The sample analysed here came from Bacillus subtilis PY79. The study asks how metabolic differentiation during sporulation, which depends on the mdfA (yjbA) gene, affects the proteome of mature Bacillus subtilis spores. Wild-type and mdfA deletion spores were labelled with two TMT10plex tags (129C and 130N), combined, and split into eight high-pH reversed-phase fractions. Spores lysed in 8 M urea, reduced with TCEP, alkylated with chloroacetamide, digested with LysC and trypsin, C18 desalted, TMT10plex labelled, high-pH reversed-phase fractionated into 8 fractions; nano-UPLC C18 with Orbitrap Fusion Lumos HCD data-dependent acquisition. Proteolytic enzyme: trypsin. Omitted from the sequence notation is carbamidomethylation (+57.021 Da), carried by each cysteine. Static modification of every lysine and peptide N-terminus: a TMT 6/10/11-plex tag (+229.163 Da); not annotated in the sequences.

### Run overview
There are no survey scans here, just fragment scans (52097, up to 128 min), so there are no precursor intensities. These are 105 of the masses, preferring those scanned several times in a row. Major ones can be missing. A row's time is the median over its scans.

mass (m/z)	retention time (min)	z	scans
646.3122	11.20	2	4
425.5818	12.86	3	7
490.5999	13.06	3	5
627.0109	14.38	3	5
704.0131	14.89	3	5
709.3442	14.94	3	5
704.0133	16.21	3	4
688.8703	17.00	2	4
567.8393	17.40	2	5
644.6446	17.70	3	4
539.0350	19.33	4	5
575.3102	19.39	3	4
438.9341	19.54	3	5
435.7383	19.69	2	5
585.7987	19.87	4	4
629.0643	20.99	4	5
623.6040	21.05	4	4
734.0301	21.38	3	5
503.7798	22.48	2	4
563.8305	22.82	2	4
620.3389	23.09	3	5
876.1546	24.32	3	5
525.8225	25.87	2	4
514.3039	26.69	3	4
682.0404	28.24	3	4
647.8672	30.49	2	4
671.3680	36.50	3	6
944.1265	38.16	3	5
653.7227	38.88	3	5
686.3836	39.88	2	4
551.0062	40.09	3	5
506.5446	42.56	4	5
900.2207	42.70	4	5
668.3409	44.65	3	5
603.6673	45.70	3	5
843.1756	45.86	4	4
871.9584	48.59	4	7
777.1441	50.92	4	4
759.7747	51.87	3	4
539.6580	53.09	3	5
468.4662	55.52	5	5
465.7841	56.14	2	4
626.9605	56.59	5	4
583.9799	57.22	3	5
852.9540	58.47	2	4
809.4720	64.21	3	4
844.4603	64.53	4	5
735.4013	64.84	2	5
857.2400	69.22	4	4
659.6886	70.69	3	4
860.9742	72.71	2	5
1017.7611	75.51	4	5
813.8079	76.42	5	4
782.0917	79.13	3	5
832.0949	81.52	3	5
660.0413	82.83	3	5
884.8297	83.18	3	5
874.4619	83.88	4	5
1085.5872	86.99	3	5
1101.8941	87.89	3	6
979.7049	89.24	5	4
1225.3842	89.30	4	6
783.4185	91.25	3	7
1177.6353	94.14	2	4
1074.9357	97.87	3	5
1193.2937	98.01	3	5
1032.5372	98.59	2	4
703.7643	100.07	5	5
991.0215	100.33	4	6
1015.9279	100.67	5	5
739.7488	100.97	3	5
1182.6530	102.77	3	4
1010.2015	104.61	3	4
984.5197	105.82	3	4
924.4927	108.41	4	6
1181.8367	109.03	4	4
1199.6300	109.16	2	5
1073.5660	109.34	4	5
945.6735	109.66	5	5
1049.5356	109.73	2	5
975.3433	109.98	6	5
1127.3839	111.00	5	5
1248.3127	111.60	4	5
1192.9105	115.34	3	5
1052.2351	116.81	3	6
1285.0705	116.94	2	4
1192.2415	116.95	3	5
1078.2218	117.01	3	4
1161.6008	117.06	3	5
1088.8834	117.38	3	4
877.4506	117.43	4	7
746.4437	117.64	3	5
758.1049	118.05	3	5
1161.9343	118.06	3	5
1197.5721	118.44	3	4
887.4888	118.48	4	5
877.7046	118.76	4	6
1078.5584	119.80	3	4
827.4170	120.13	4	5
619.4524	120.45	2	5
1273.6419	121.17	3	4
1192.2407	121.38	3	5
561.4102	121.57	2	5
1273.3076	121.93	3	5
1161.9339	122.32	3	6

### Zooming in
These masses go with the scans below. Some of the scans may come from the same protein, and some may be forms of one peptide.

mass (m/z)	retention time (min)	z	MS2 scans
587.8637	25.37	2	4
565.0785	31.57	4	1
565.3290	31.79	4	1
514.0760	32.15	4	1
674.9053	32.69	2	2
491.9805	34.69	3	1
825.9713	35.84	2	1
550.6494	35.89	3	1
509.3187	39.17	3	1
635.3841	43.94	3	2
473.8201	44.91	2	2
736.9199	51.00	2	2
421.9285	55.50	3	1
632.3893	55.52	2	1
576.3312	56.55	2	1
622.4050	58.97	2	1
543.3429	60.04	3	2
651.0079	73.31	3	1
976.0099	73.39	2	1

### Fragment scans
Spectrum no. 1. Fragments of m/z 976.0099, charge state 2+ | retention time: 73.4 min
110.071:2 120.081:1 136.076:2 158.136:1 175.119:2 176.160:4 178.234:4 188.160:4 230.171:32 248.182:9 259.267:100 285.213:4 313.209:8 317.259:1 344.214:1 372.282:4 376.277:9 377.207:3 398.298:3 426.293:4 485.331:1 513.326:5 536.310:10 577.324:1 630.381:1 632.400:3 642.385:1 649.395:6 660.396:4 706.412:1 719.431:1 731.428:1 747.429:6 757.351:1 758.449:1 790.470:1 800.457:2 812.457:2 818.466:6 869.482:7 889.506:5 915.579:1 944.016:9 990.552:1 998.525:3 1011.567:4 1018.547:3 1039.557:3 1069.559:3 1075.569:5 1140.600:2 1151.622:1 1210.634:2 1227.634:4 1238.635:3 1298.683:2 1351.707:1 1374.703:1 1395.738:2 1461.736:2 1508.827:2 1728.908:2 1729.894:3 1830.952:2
Ions assigned: y(1)+ at 376.277, y(2)+ at 536.310, y(3)+ at 649.395, y(4)+ at 812.457, y(5)+ at 869.482, y(6)+ at 998.525, y(7)+ at 1069.559, y(8)+ at 1140.600, y(9)+ at 1227.634, y(10)+ at 1374.703, y(11)+ at 1461.736, b(1)+ at 377.207, b(3)+ at 577.324, b(2)-CH4SO+ at 426.293, b(3)-CH4SO+ at 513.326, b(4)-CH4SO+ at 660.396, b(5)-CH4SO+ at 747.429, b(6)-CH4SO+ at 818.466, b(7)-CH4SO+ at 889.506, b(8)-CH4SO+ at 1018.547, b(9)-CH4SO+ at 1075.569, b(10)-CH4SO+ at 1238.635, parent-CH4SO++ at 944.016, immonium F at 120.081, immonium Y at 136.076, cleaved tag at 230.171
Candidate peptides: {"M[Oxidation]ISFSAAEGYICK": "99%"}
From: Putative rRNA methyltransferase YqxC (yqxC, P19672)

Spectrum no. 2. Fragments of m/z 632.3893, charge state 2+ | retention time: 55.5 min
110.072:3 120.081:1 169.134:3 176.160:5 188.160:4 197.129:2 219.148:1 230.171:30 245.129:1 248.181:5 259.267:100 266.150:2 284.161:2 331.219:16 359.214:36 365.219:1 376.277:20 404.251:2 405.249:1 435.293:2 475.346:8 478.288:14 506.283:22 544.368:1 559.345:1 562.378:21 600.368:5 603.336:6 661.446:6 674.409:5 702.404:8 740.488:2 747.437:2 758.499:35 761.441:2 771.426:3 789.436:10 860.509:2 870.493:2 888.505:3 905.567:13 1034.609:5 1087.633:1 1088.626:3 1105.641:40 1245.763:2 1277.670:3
Ions assigned: y(1)+ at 376.277, y(2)+ at 475.346, y(3)+ at 562.378, y(4)+ at 661.446, y(5)+ at 758.499, y(6)+ at 905.567, b(1)+ at 359.214, b(2)+ at 506.283, b(3)+ at 603.336, b(4)+ at 702.404, b(5)+ at 789.436, b(6)+ at 888.505, y(3)-H2O+ at 544.368, y(5)-H2O+ at 740.488, b(5)-H2O+ at 771.426, b(6)-H2O+ at 870.493, a(1)+ at 331.219, a(2)+ at 478.288, a(4)+ at 674.409, a(5)+ at 761.441, a(6)+ at 860.509, int(PV-CO) at 169.134, int(PV) at 197.129, int(FP) at 245.129, int(PVS-H2O) at 266.150, int(PVS) at 284.161, immonium F at 120.081, cleaved tag at 230.171
Candidate peptides: {"EFPVSVK": "99%"}
From: Putative rRNA methyltransferase YqxC (yqxC, P19672)

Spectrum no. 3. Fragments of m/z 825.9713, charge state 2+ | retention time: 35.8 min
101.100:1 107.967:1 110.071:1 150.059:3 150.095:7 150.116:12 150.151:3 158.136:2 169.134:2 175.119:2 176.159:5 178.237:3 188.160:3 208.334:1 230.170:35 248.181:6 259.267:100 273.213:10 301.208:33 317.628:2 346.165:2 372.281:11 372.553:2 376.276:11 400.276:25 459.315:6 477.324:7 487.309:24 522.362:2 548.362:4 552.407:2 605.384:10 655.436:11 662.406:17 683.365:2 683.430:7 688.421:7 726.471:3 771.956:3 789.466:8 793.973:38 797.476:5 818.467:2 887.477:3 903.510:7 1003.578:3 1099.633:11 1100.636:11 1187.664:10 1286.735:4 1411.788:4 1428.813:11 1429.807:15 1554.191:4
Ions assigned: y(1)+ at 376.276, y(2)+ at 477.324, y(3)+ at 548.362, y(4)+ at 605.384, b(1)+ at 301.208, b(2)+ at 400.276, b(3)+ at 487.309, b(5)+ at 683.430, b(6)+ at 797.476, y(5)-CH4SO+ at 688.421, y(6)-CH4SO+ at 789.466, y(7)-CH4SO+ at 903.510, y(9)-CH4SO+ at 1099.633, a(1)+ at 273.213, a(2)+ at 372.281, a(3)+ at 459.315, a(5)+ at 655.436, cleaved tag at 230.170, y(9)-CH4SO+ 13C at 1100.636
Candidate peptides: {"AVSPVNTM[Oxidation]GATK picked at isotope +1": "99%"}
From: Nucleoside-diphosphate sugar epimerase/dehydratase (QL281_01205, A0AAQ3IJP7)

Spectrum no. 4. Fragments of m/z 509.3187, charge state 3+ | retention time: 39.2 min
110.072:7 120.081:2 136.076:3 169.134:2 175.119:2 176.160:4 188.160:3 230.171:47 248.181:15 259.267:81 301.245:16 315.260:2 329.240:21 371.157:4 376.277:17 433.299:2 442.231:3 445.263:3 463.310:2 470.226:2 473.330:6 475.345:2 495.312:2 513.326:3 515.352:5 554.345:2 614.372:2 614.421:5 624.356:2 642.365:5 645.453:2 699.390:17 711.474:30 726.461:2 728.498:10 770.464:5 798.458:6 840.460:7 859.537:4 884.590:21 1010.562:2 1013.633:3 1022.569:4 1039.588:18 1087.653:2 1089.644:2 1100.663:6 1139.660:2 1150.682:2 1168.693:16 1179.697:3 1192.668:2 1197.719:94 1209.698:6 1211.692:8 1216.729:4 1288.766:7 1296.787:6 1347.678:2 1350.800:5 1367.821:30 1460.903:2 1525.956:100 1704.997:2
Ions assigned: y(1)+ at 376.277, y(4)+ at 728.498, y(6)+ at 884.590, y(7)+ at 1013.633, y(8)+ at 1100.663, y(9)+ at 1197.719, b(1)+ at 329.240, b(3)+ at 513.326, b(4)+ at 642.365, b(5)+ at 699.390, b(6)+ at 798.458, b(9)+ at 1150.682, y(2)-NH3+ at 515.352, y(3)-NH3+ at 614.421, y(4)-NH3+ at 711.474, b(3)-H2O+ at 495.312, b(4)-H2O+ at 624.356, a(1)+ at 301.245, a(4)+ at 614.372, a(6)+ at 770.464, parent+ at 1525.956, int(PSEG) at 371.157, int(PSEGV) at 470.226, cleaved tag at 230.171
Candidate peptides: {"VPSEGVPVRK": "99%"}
From: SpoIVD-associated factor A (safA, O32062)

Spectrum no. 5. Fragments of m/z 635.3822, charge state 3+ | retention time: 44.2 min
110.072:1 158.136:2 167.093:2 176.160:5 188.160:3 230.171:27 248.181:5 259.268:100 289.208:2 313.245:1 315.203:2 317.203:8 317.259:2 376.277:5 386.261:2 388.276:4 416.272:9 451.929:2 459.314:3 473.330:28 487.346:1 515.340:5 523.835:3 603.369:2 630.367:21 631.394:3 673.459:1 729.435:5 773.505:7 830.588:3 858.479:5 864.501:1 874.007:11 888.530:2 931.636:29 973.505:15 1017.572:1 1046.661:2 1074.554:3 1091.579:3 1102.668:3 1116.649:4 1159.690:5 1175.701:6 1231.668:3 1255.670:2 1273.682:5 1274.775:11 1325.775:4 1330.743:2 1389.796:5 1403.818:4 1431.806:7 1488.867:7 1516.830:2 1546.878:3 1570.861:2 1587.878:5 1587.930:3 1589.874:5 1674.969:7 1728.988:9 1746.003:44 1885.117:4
Ions assigned: y(1)+ at 376.277, y(2)+ at 473.330, y(3)+ at 830.588, y(4)+ at 931.636, y(5)+ at 1046.661, y(5)++ at 523.835, y(6)+ at 1175.701, y(7)+ at 1274.775, y(8)+ at 1389.796, y(9)+ at 1488.867, y(10)+ at 1587.930, b(1)+ at 317.203, b(2)+ at 416.272, b(3)+ at 515.340, b(4)+ at 630.367, b(5)+ at 729.435, b(6)+ at 858.479, b(7)+ at 973.505, b(8)+ at 1074.554, b(9)+ at 1431.806, a(1)+ at 289.208, a(2)+ at 388.276, a(3)+ at 487.346, a(9)+ at 1403.818, cleaved tag at 230.171
Candidate peptides: {"SVVDVEDTKPK": "99%"}
From: SpoIVD-associated factor A (safA, O32062)

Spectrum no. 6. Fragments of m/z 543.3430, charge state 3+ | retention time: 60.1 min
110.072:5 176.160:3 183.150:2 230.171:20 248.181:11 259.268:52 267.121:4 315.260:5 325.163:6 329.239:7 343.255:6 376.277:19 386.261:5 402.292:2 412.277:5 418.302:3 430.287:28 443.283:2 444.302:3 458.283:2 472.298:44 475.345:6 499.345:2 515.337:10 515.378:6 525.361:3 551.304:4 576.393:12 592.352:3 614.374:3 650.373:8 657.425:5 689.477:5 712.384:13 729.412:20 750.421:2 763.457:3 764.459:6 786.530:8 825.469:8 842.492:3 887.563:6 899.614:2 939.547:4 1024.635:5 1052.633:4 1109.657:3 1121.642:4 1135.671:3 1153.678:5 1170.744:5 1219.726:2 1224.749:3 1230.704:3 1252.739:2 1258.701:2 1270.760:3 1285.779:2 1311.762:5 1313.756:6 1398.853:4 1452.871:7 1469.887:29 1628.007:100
Ions assigned: y(1)+ at 376.277, y(2)+ at 475.345, y(3)+ at 576.393, y(4)+ at 689.477, y(5)+ at 786.530, y(6)+ at 899.614, y(8)+ at 1170.744, y(9)+ at 1285.779, b(1)+ at 343.255, b(2)+ at 458.283, b(4)+ at 729.412, b(5)+ at 842.492, b(6)+ at 939.547, b(7)+ at 1052.633, b(8)+ at 1153.678, b(9)+ at 1252.739, b(4)-NH3+ at 712.384, b(5)-NH3+ at 825.469, b(8)-H2O+ at 1135.671, a(1)+ at 315.260, a(2)+ at 430.287, a(7)+ at 1024.635, a(9)+ at 1224.749, cleaved tag at 230.171
Candidate peptides: {"IDRDLPLTVK": "99%"}
From: Putative rRNA methyltransferase YqxC (yqxC, P19672)
Probably mixed in: TGYVLLSASEK [z=3] - b(3)+ at 551.304, y(3)+ at 592.352, b(4)+ at 650.373, y(5)+ at 750.421, b(5)+ at 763.457, b(9)+ at 1121.642

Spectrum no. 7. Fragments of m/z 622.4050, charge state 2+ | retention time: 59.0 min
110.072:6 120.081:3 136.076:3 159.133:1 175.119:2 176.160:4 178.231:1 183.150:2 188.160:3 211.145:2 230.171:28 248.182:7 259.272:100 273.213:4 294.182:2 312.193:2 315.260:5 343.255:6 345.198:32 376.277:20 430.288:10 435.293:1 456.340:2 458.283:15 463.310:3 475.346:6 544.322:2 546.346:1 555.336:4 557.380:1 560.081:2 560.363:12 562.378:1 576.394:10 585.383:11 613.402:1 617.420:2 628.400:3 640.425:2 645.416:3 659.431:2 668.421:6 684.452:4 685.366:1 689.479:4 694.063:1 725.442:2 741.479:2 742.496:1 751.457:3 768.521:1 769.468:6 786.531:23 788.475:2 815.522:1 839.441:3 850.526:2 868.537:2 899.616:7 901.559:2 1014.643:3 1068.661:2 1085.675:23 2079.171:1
Against scan 6, this peptide measures about 384.21 Da lighter. Recurring here: scan 6's y(1)+, y(2)+, y(3)+, y(4)+, y(5)+ and y(6)+. Moved by the same mass: that scan's b(4)+ to 345.198 (b(1)+ here), b(5)+ to 458.283 (b(2)+ here), b(6)+ to 555.336 (b(3)+ here), b(7)+ to 668.421 (b(4)+ here), b(8)+ to 769.468 (b(5)+ here).
Ions assigned: y(1)+ at 376.277, y(2)+ at 475.346, y(3)+ at 576.394, y(4)+ at 689.479, y(5)+ at 786.531, y(6)+ at 899.616, b(1)+ at 345.198, b(2)+ at 458.283, b(3)+ at 555.336, b(4)+ at 668.421, b(5)+ at 769.468, b(6)+ at 868.537, y(5)-H2O+ at 768.521, b(5)-H2O+ at 751.457, b(6)-H2O+ at 850.526, a(2)+ at 430.288, a(4)+ at 640.425, parent-H2O++ at 613.402, int(PLT-H2O) at 294.182, int(PLT) at 312.193, cleaved tag at 230.171
Candidate peptides: {"DLPLTVK": "99%"}
From: Putative rRNA methyltransferase YqxC (yqxC, P19672)

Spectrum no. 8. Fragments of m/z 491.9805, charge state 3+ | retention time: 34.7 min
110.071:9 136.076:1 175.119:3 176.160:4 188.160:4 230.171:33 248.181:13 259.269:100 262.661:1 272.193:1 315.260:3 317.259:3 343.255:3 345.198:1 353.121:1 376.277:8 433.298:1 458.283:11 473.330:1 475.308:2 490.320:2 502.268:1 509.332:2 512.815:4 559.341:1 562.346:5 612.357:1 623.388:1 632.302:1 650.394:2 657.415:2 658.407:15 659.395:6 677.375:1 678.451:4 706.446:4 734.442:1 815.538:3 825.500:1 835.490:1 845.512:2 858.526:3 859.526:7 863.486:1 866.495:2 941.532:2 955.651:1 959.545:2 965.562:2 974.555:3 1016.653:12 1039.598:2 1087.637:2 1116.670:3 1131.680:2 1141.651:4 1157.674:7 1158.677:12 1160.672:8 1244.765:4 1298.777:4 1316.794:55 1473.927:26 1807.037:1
Ions assigned: y(1)+ at 376.277, y(3)+ at 562.346, y(4)+ at 659.395, y(5)+ at 1016.653, y(6)+ at 1131.680, b(1)+ at 343.255, b(2)+ at 458.283, b(3)+ at 815.538, a(1)+ at 315.260, parent+ at 1473.927, cleaved tag at 230.171
Candidate peptides: {"LDKPGEK": "90%"}
From: Putative rRNA methyltransferase YqxC (yqxC, P19672)

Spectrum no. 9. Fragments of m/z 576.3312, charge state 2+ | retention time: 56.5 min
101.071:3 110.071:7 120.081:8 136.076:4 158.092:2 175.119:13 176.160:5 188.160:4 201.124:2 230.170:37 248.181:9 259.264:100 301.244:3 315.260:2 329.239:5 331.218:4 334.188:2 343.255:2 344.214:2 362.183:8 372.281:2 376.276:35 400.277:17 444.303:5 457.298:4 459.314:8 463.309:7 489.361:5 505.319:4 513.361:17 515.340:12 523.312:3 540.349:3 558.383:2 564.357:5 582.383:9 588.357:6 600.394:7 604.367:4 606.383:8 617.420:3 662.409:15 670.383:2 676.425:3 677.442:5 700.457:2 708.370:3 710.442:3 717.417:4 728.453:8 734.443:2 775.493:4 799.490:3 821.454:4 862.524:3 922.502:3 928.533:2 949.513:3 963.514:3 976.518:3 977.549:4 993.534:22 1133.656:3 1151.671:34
Ions assigned: y(1)+ at 175.119, y(6)+ at 708.370, y(7)+ at 821.454, b(1)+ at 331.218, b(2)+ at 444.303, b(3)+ at 515.340, b(4)+ at 662.409, b(5)+ at 775.493, b(6)+ at 862.524, b(7)+ at 977.549, y(1)-NH3+ at 158.092, parent+ at 1151.671, immonium F at 120.081, cleaved tag at 230.170
Candidate peptides: {"TLAFISDR": "90%"}
From: Uncharacterized peptidase YuxL (yuxL, P39839)

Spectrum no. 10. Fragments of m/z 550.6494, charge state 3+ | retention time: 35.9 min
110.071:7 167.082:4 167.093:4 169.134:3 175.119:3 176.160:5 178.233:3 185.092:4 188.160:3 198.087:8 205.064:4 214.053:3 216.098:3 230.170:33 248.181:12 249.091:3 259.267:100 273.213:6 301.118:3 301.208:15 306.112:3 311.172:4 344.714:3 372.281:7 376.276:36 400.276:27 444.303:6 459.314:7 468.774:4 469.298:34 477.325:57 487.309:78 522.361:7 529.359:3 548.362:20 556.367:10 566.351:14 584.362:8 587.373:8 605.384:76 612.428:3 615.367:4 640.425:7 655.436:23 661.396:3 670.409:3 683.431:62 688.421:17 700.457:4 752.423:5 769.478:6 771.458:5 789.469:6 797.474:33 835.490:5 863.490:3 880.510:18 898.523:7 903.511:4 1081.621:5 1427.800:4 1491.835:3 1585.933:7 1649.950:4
Ions assigned: y(1)+ at 376.276, y(2)+ at 477.325, y(3)+ at 548.362, y(4)+ at 605.384, y(5)+ at 752.423, b(1)+ at 301.208, b(2)+ at 400.276, b(3)+ at 487.309, b(4)+ at 584.362, b(5)+ at 683.431, b(6)+ at 797.474, b(7)+ at 898.523, y(4)-H2O+ at 587.373, y(5)-CH4SO+ at 688.421, y(6)-CH4SO+ at 789.469, y(7)-CH4SO+ at 903.511, b(3)-H2O+ at 469.298, b(4)-H2O+ at 566.351, b(7)-H2O+ at 880.510, a(1)+ at 273.213, a(2)+ at 372.281, a(3)+ at 459.314, a(4)+ at 556.367, a(5)+ at 655.436, a(6)+ at 769.478, int(SP-H2O) at 167.082, int(SP) at 185.092, int(NT-H2O) at 198.087, int(M[Oxidation]G) at 205.064, int(NT) at 216.098, int(TM[Oxidation]) at 249.091, int(TM[Oxidation]G) at 306.112, int(PVN) at 311.172, cleaved tag at 230.170
Candidate peptides: {"AVSPVNTM[Oxidation]GATK": "99%"}
From: Nucleoside-diphosphate sugar epimerase/dehydratase (QL281_01205, A0AAQ3IJP7)

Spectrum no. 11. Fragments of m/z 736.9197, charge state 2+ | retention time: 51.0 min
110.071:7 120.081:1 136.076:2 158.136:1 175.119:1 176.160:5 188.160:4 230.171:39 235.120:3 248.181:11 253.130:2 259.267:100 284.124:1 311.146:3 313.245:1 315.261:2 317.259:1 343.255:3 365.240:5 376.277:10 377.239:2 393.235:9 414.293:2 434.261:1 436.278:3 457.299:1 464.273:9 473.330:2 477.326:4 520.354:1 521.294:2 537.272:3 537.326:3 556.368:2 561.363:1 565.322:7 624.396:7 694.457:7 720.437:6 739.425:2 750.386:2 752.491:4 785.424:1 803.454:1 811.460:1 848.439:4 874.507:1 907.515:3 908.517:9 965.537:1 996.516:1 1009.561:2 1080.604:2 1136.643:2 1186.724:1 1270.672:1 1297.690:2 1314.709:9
Ions assigned: y(1)+ at 376.277, y(2)+ at 477.326, y(3)+ at 624.396, y(4)+ at 739.425, y(6)+ at 907.515, b(1)+ at 393.235, b(2)+ at 464.273, b(3)+ at 565.322, b(6)+ at 848.439, a(1)+ at 365.240, a(2)+ at 436.278, a(3)+ at 537.326, int(PAD) at 284.124, immonium F at 120.081, immonium Y at 136.076, cleaved tag at 230.171, y(6)+ 13C at 908.517
Candidate peptides: {"YATPADFTK picked at isotope +1": "99%"}
From: Putative rRNA methyltransferase YqxC (yqxC, P19672)

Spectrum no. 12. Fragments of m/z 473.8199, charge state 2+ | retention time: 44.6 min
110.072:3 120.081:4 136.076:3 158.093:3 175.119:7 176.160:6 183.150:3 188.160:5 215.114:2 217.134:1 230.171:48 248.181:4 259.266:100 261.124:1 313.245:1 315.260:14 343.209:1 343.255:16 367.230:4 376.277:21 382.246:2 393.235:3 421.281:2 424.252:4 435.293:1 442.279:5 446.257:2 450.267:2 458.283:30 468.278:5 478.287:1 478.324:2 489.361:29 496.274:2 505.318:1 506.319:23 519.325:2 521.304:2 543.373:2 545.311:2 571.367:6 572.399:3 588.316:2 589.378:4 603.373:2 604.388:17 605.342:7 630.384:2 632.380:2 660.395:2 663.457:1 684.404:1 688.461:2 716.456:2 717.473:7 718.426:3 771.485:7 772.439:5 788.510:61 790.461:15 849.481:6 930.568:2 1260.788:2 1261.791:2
Ions assigned: no ion series assigned
Candidate peptides: no reliable match

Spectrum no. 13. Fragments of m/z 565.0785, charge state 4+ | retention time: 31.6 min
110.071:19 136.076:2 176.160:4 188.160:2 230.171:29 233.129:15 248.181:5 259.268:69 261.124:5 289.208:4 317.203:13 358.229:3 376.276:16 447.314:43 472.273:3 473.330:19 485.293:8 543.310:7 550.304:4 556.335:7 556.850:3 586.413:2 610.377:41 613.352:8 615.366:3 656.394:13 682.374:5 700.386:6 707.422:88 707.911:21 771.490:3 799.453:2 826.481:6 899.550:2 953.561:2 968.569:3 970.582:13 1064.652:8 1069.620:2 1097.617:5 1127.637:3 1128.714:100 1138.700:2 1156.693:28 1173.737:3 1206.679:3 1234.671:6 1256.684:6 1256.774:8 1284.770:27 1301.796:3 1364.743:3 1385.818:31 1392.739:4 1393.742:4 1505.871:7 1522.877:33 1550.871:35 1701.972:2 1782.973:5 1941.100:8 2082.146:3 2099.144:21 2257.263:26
Ions assigned: y(1)+ at 376.276, y(2)+ at 447.314, y(3)+ at 610.377, y(11)+ at 1701.972, y(14)+ at 1941.100, b(1)+ at 317.203, b(3)+ at 485.293, b(4)+ at 556.335, b(5)+ at 613.352, b(6)+ at 700.386, b(7)+ at 799.453, b(9)+ at 1284.770, b(11)+ at 1550.871, b(6)-H2O+ at 682.374, b(8)-H2O+ at 1138.700, a(1)+ at 289.208, a(9)+ at 1256.774, a(11)+ at 1522.877, int(PY-CO) at 233.129, int(PY) at 261.124, int(KQE) at 615.366, immonium H at 110.071, immonium Y at 136.076, cleaved tag at 230.171
Candidate peptides: {"SPAAGSVKQEHPYAK": "99%"}
From: SpoIVD-associated factor A (safA, O32062)

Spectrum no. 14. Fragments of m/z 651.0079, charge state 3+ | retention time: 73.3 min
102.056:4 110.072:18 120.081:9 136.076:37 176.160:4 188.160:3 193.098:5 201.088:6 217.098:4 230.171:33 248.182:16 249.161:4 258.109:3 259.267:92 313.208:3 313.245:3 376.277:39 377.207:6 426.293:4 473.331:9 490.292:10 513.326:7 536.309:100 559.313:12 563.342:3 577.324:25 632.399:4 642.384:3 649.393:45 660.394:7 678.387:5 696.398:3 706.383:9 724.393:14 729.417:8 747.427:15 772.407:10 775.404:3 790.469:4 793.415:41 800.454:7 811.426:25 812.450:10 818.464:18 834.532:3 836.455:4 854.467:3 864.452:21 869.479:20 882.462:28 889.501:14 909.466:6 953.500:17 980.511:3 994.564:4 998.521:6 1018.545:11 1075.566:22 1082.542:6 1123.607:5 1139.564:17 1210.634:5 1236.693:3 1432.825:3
Same neutral mass as scan 1, at another charge and at about the same time. The peaks in common include that scan's b(1)+, b(3)+, y(1)+, y(2)+, y(3)+, y(4)+, y(5)+ and y(6)+.
Ions assigned: y(1)+ at 376.277, y(2)+ at 536.309, y(3)+ at 649.393, y(4)+ at 812.450, y(5)+ at 869.479, y(6)+ at 998.521, b(1)+ at 377.207, b(2)+ at 490.292, b(3)+ at 577.324, b(4)+ at 724.393, b(5)+ at 811.426, b(6)+ at 882.462, b(7)+ at 953.500, b(8)+ at 1082.542, b(9)+ at 1139.564, y(6)-H2O+ at 980.511, b(2)-CH4SO+ at 426.293, b(3)-CH4SO+ at 513.326, b(3)-H2O+ at 559.313, b(4)-CH4SO+ at 660.394, b(4)-H2O+ at 706.383, b(5)-CH4SO+ at 747.427, b(5)-H2O+ at 793.415, b(6)-CH4SO+ at 818.464, b(6)-H2O+ at 864.452, b(7)-CH4SO+ at 889.501, b(8)-CH4SO+ at 1018.545, b(9)-CH4SO+ at 1075.566, a(4)+ at 696.398, a(6)+ at 854.467, int(AE) at 201.088, int(AEG) at 258.109, immonium E at 102.056, immonium F at 120.081, immonium Y at 136.076, cleaved tag at 230.171
Candidate peptides: {"M[Oxidation]ISFSAAEGYICK": "99%"}
From: Putative rRNA methyltransferase YqxC (yqxC, P19672)

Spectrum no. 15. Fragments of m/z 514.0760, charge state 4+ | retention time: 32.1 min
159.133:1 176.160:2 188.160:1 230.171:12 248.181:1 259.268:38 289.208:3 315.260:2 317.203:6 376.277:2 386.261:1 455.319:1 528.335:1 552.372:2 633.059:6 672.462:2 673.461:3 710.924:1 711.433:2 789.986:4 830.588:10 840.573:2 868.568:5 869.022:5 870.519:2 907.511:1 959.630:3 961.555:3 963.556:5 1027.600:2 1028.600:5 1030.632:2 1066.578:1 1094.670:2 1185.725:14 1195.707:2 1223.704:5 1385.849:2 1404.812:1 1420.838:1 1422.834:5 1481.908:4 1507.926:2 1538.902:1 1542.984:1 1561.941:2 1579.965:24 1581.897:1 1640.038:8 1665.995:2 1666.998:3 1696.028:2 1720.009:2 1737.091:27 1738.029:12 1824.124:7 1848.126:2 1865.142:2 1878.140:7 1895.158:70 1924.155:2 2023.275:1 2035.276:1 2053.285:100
Ions assigned: y(1)+ at 376.277, y(3)+ at 830.588, y(4)+ at 959.630, y(6)+ at 1185.725, y(7)+ at 1542.984, y(8)+ at 1640.038, y(9)+ at 1737.091, b(1)+ at 317.203, b(4)+ at 868.568, b(6)+ at 1094.670, b(7)+ at 1223.704, a(1)+ at 289.208, a(2)+ at 386.261, a(4)+ at 840.573, a(7)+ at 1195.707, parent+ at 2053.285, cleaved tag at 230.171
Candidate peptides: {"SPPKPEEPKK": "99%"}
From: SpoIVD-associated factor A (safA, O32062)

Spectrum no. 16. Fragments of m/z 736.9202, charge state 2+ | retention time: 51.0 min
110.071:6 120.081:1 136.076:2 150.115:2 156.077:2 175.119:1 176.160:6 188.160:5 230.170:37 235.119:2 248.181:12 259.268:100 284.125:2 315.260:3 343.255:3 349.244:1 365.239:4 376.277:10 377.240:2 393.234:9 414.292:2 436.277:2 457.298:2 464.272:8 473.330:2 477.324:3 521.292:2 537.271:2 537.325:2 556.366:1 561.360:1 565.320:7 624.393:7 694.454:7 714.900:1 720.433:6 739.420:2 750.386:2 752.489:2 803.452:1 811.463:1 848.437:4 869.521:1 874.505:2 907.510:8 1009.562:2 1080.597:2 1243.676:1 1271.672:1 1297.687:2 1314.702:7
Ions assigned: y(1)+ at 376.277, y(2)+ at 477.324, y(3)+ at 624.393, y(4)+ at 739.420, y(6)+ at 907.510, b(1)+ at 393.234, b(2)+ at 464.272, b(3)+ at 565.320, b(6)+ at 848.437, a(1)+ at 365.239, a(2)+ at 436.277, a(3)+ at 537.325, int(PAD) at 284.125, immonium F at 120.081, immonium Y at 136.076, cleaved tag at 230.170
Candidate peptides: {"YATPADFTK picked at isotope +1": "99%"}
From: Putative rRNA methyltransferase YqxC (yqxC, P19672)

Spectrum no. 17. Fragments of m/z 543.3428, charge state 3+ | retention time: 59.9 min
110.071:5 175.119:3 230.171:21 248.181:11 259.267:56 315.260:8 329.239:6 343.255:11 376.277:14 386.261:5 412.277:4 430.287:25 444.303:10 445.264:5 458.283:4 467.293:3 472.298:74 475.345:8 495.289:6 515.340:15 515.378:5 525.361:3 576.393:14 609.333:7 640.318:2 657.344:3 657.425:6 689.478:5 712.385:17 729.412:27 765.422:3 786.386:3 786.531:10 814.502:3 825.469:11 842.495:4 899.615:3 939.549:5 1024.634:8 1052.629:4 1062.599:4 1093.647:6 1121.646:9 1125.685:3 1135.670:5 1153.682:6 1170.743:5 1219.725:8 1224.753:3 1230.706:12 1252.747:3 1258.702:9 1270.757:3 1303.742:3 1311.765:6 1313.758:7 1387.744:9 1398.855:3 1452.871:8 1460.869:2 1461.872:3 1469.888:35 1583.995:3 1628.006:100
Same precursor as scan 6 and at about the same time. Shared peaks include that scan's b(9)+, y(1)+, y(2)+, y(3)+, y(4)+, y(5)+, y(6)+ and y(8)+.
Ions assigned: y(1)+ at 376.277, y(2)+ at 475.345, y(3)+ at 576.393, y(4)+ at 689.478, y(5)+ at 786.531, y(6)+ at 899.615, y(8)+ at 1170.743, b(1)+ at 343.255, b(2)+ at 458.283, b(4)+ at 729.412, b(5)+ at 842.495, b(6)+ at 939.549, b(7)+ at 1052.629, b(8)+ at 1153.682, b(9)+ at 1252.747, b(4)-NH3+ at 712.385, b(5)-NH3+ at 825.469, b(8)-H2O+ at 1135.670, a(1)+ at 315.260, a(2)+ at 430.287, a(5)+ at 814.502, a(7)+ at 1024.634, a(8)+ at 1125.685, a(9)+ at 1224.753, cleaved tag at 230.171
Candidate peptides: {"IDRDLPLTVK": "99%"}
From: Putative rRNA methyltransferase YqxC (yqxC, P19672)

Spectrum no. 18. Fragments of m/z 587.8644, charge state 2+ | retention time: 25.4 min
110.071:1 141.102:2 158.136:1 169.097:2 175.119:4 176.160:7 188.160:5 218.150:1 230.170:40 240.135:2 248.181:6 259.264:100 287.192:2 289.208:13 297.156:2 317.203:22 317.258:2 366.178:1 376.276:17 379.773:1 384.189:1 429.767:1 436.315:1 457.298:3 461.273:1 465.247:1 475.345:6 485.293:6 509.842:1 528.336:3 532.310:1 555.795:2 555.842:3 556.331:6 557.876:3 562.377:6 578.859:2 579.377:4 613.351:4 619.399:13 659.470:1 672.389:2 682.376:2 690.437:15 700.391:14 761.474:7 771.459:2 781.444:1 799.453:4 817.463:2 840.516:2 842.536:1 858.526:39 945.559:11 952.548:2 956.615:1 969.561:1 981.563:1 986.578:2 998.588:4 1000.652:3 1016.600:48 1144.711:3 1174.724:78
Relative to scan 13, the neutral mass is about 1082.57 Da lighter. The peaks in common include that scan's b(1)+, b(3)+, b(4)+, b(5)+, b(6)+, b(7)+ and y(1)+. Shifted by that mass: that scan's y(11)+ to 619.399 (y(4)+ here), y(14)+ to 858.526 (y(7)+ here).
Ions assigned: y(1)+ at 376.276, y(2)+ at 475.345, y(3)+ at 562.377, y(4)+ at 619.399, y(5)+ at 690.437, y(6)+ at 761.474, y(7)+ at 858.526, y(7)++ at 429.767, b(1)+ at 317.203, b(3)+ at 485.293, b(4)+ at 556.331, b(5)+ at 613.351, b(6)+ at 700.391, b(7)+ at 799.453, y(7)-H2O+ at 840.516, b(6)-H2O+ at 682.376, b(7)-H2O+ at 781.444, a(1)+ at 289.208, a(3)+ at 457.298, a(4)+ at 528.336, a(6)+ at 672.389, a(7)+ at 771.459, parent-H2O++ at 578.859, parent+ at 1174.724, int(PAA) at 240.135, int(PAAG) at 297.156, int(PAAGS) at 384.189, cleaved tag at 230.170
Candidate peptides: {"SPAAGSVK": "99%"}
From: SpoIVD-associated factor A (safA, O32062)

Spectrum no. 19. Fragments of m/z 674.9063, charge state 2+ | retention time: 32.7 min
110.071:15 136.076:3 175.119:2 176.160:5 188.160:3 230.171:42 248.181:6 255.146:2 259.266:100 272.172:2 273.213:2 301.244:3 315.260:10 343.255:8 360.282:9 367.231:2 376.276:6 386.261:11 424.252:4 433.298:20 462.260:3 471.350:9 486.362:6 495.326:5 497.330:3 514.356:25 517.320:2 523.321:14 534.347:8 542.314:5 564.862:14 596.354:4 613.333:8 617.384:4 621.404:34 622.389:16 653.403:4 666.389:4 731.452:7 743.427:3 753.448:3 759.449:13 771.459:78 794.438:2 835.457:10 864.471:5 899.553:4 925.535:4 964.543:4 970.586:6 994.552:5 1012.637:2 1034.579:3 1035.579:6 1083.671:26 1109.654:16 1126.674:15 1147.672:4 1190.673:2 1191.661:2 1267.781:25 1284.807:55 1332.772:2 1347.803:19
Ions assigned: y(1)+ at 376.276, y(2)+ at 523.321, y(3)+ at 622.389, y(5)+ at 864.471, y(6)-CH4SO+ at 899.553, parent-NH3++ at 666.389, cleaved tag at 230.171
Candidate peptides: {"RVNQVM[Oxidation]K": "15%", "LITEETGK": "10%", "other": "75%"}
The evidence is split between these peptides.
From: Nucleoside-diphosphate sugar epimerase/dehydratase (QL281_01205, A0AAQ3IJP7), if the peptide is right

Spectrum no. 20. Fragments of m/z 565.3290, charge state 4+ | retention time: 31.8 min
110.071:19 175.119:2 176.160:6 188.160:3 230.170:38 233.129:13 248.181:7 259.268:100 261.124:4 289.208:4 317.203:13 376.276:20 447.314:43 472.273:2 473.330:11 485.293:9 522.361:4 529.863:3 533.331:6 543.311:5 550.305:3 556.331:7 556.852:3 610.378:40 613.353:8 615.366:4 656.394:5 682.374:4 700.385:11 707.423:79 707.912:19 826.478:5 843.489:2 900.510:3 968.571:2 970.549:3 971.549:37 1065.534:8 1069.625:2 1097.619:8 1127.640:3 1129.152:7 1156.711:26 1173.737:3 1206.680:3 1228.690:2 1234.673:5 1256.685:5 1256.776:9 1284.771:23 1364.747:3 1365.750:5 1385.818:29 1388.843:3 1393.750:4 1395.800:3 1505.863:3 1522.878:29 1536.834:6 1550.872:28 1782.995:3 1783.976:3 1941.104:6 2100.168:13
Ions assigned: y(1)+ at 376.276, y(2)+ at 447.314, y(3)+ at 610.378, y(14)+ at 1941.104, b(1)+ at 317.203, b(3)+ at 485.293, b(4)+ at 556.331, b(5)+ at 613.353, b(6)+ at 700.385, b(8)+ at 1156.711, b(9)+ at 1284.771, b(11)+ at 1550.872, b(6)-H2O+ at 682.374, b(10)-H2O+ at 1395.800, a(1)+ at 289.208, a(9)+ at 1256.776, a(11)+ at 1522.878, parent++ at 1129.152, int(PY-CO) at 233.129, int(PY) at 261.124, int(KQE) at 615.366, immonium H at 110.071, cleaved tag at 230.170
Candidate peptides: {"SPAAGSVKQEHPYAK picked at isotope +1": "99%"}
From: SpoIVD-associated factor A (safA, O32062)

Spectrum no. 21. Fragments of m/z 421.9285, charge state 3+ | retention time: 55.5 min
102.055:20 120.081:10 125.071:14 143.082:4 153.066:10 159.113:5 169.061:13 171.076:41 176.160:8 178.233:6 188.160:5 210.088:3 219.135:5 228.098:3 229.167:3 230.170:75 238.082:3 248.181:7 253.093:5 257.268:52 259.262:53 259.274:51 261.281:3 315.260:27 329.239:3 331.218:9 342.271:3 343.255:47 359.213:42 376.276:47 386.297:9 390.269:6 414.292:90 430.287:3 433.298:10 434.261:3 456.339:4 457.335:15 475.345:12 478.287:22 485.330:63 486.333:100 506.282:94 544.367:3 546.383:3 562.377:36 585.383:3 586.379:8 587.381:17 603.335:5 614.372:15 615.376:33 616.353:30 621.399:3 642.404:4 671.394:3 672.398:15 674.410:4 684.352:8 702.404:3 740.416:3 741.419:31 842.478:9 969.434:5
The same neutral mass as scan 2, in a different charge state and at about the same time. Recurring here: that scan's b(1)+, b(2)+, b(3)+, b(4)+, y(1)+, y(2)+ and y(3)+.
Ions assigned: y(1)+ at 376.276, y(2)+ at 475.345, y(3)+ at 562.377, b(1)+ at 359.213, b(2)+ at 506.282, b(3)+ at 603.335, b(4)+ at 702.404, y(2)-H2O+ at 457.335, y(3)-H2O+ at 544.367, a(1)+ at 331.218, a(2)+ at 478.287, a(4)+ at 674.410, immonium E at 102.055, immonium F at 120.081, cleaved tag at 230.170
Candidate peptides: {"EFPVSVK": "99%"}
From: Putative rRNA methyltransferase YqxC (yqxC, P19672)

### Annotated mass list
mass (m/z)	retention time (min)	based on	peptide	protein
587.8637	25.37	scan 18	SPAAGSVK	safA
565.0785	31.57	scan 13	SPAAGSVKQEHPYAK	safA
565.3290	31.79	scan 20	SPAAGSVKQEHPYAK picked at isotope +1	safA
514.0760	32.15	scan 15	SPPKPEEPKK	safA
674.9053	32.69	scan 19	RVNQVM[Oxidation]K (only a guess)	Nucleoside-diphosphate sugar epimerase/dehydratase (A0AAQ3IJP7), if the peptide is right
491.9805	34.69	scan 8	LDKPGEK	yqxC
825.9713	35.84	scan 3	AVSPVNTM[Oxidation]GATK picked at isotope +1	Nucleoside-diphosphate sugar epimerase/dehydratase (A0AAQ3IJP7)
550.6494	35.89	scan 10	AVSPVNTM[Oxidation]GATK	Nucleoside-diphosphate sugar epimerase/dehydratase (A0AAQ3IJP7)
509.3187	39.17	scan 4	VPSEGVPVRK	safA
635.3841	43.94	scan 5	SVVDVEDTKPK	safA
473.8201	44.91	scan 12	unknown	-
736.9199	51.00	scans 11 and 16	YATPADFTK picked at isotope +1	yqxC
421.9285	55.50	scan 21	EFPVSVK	yqxC
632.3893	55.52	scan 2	EFPVSVK	yqxC
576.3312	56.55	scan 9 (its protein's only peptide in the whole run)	TLAFISDR	yuxL (rests on one peptide)
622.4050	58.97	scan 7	DLPLTVK	yqxC
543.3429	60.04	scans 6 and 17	IDRDLPLTVK	yqxC
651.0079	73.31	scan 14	M[Oxidation]ISFSAAEGYICK	yqxC
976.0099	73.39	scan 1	M[Oxidation]ISFSAAEGYICK	yqxC

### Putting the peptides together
- Scans 1, 2, 6, 7, 8, 11, 14, 16, 17 and 21: 6 peptides of Putative rRNA methyltransferase YqxC (yqxC, P19672). These scans cover residues 40-56, 76-82, 138-146 and 212-224 of its 281 residues.
- Scans 4, 5, 13, 15, 18 and 20: 5 peptides of SpoIVD-associated factor A (safA, O32062). These scans cover residues 47-56, 63-77, 82-92 and 130-139 of its 387 residues.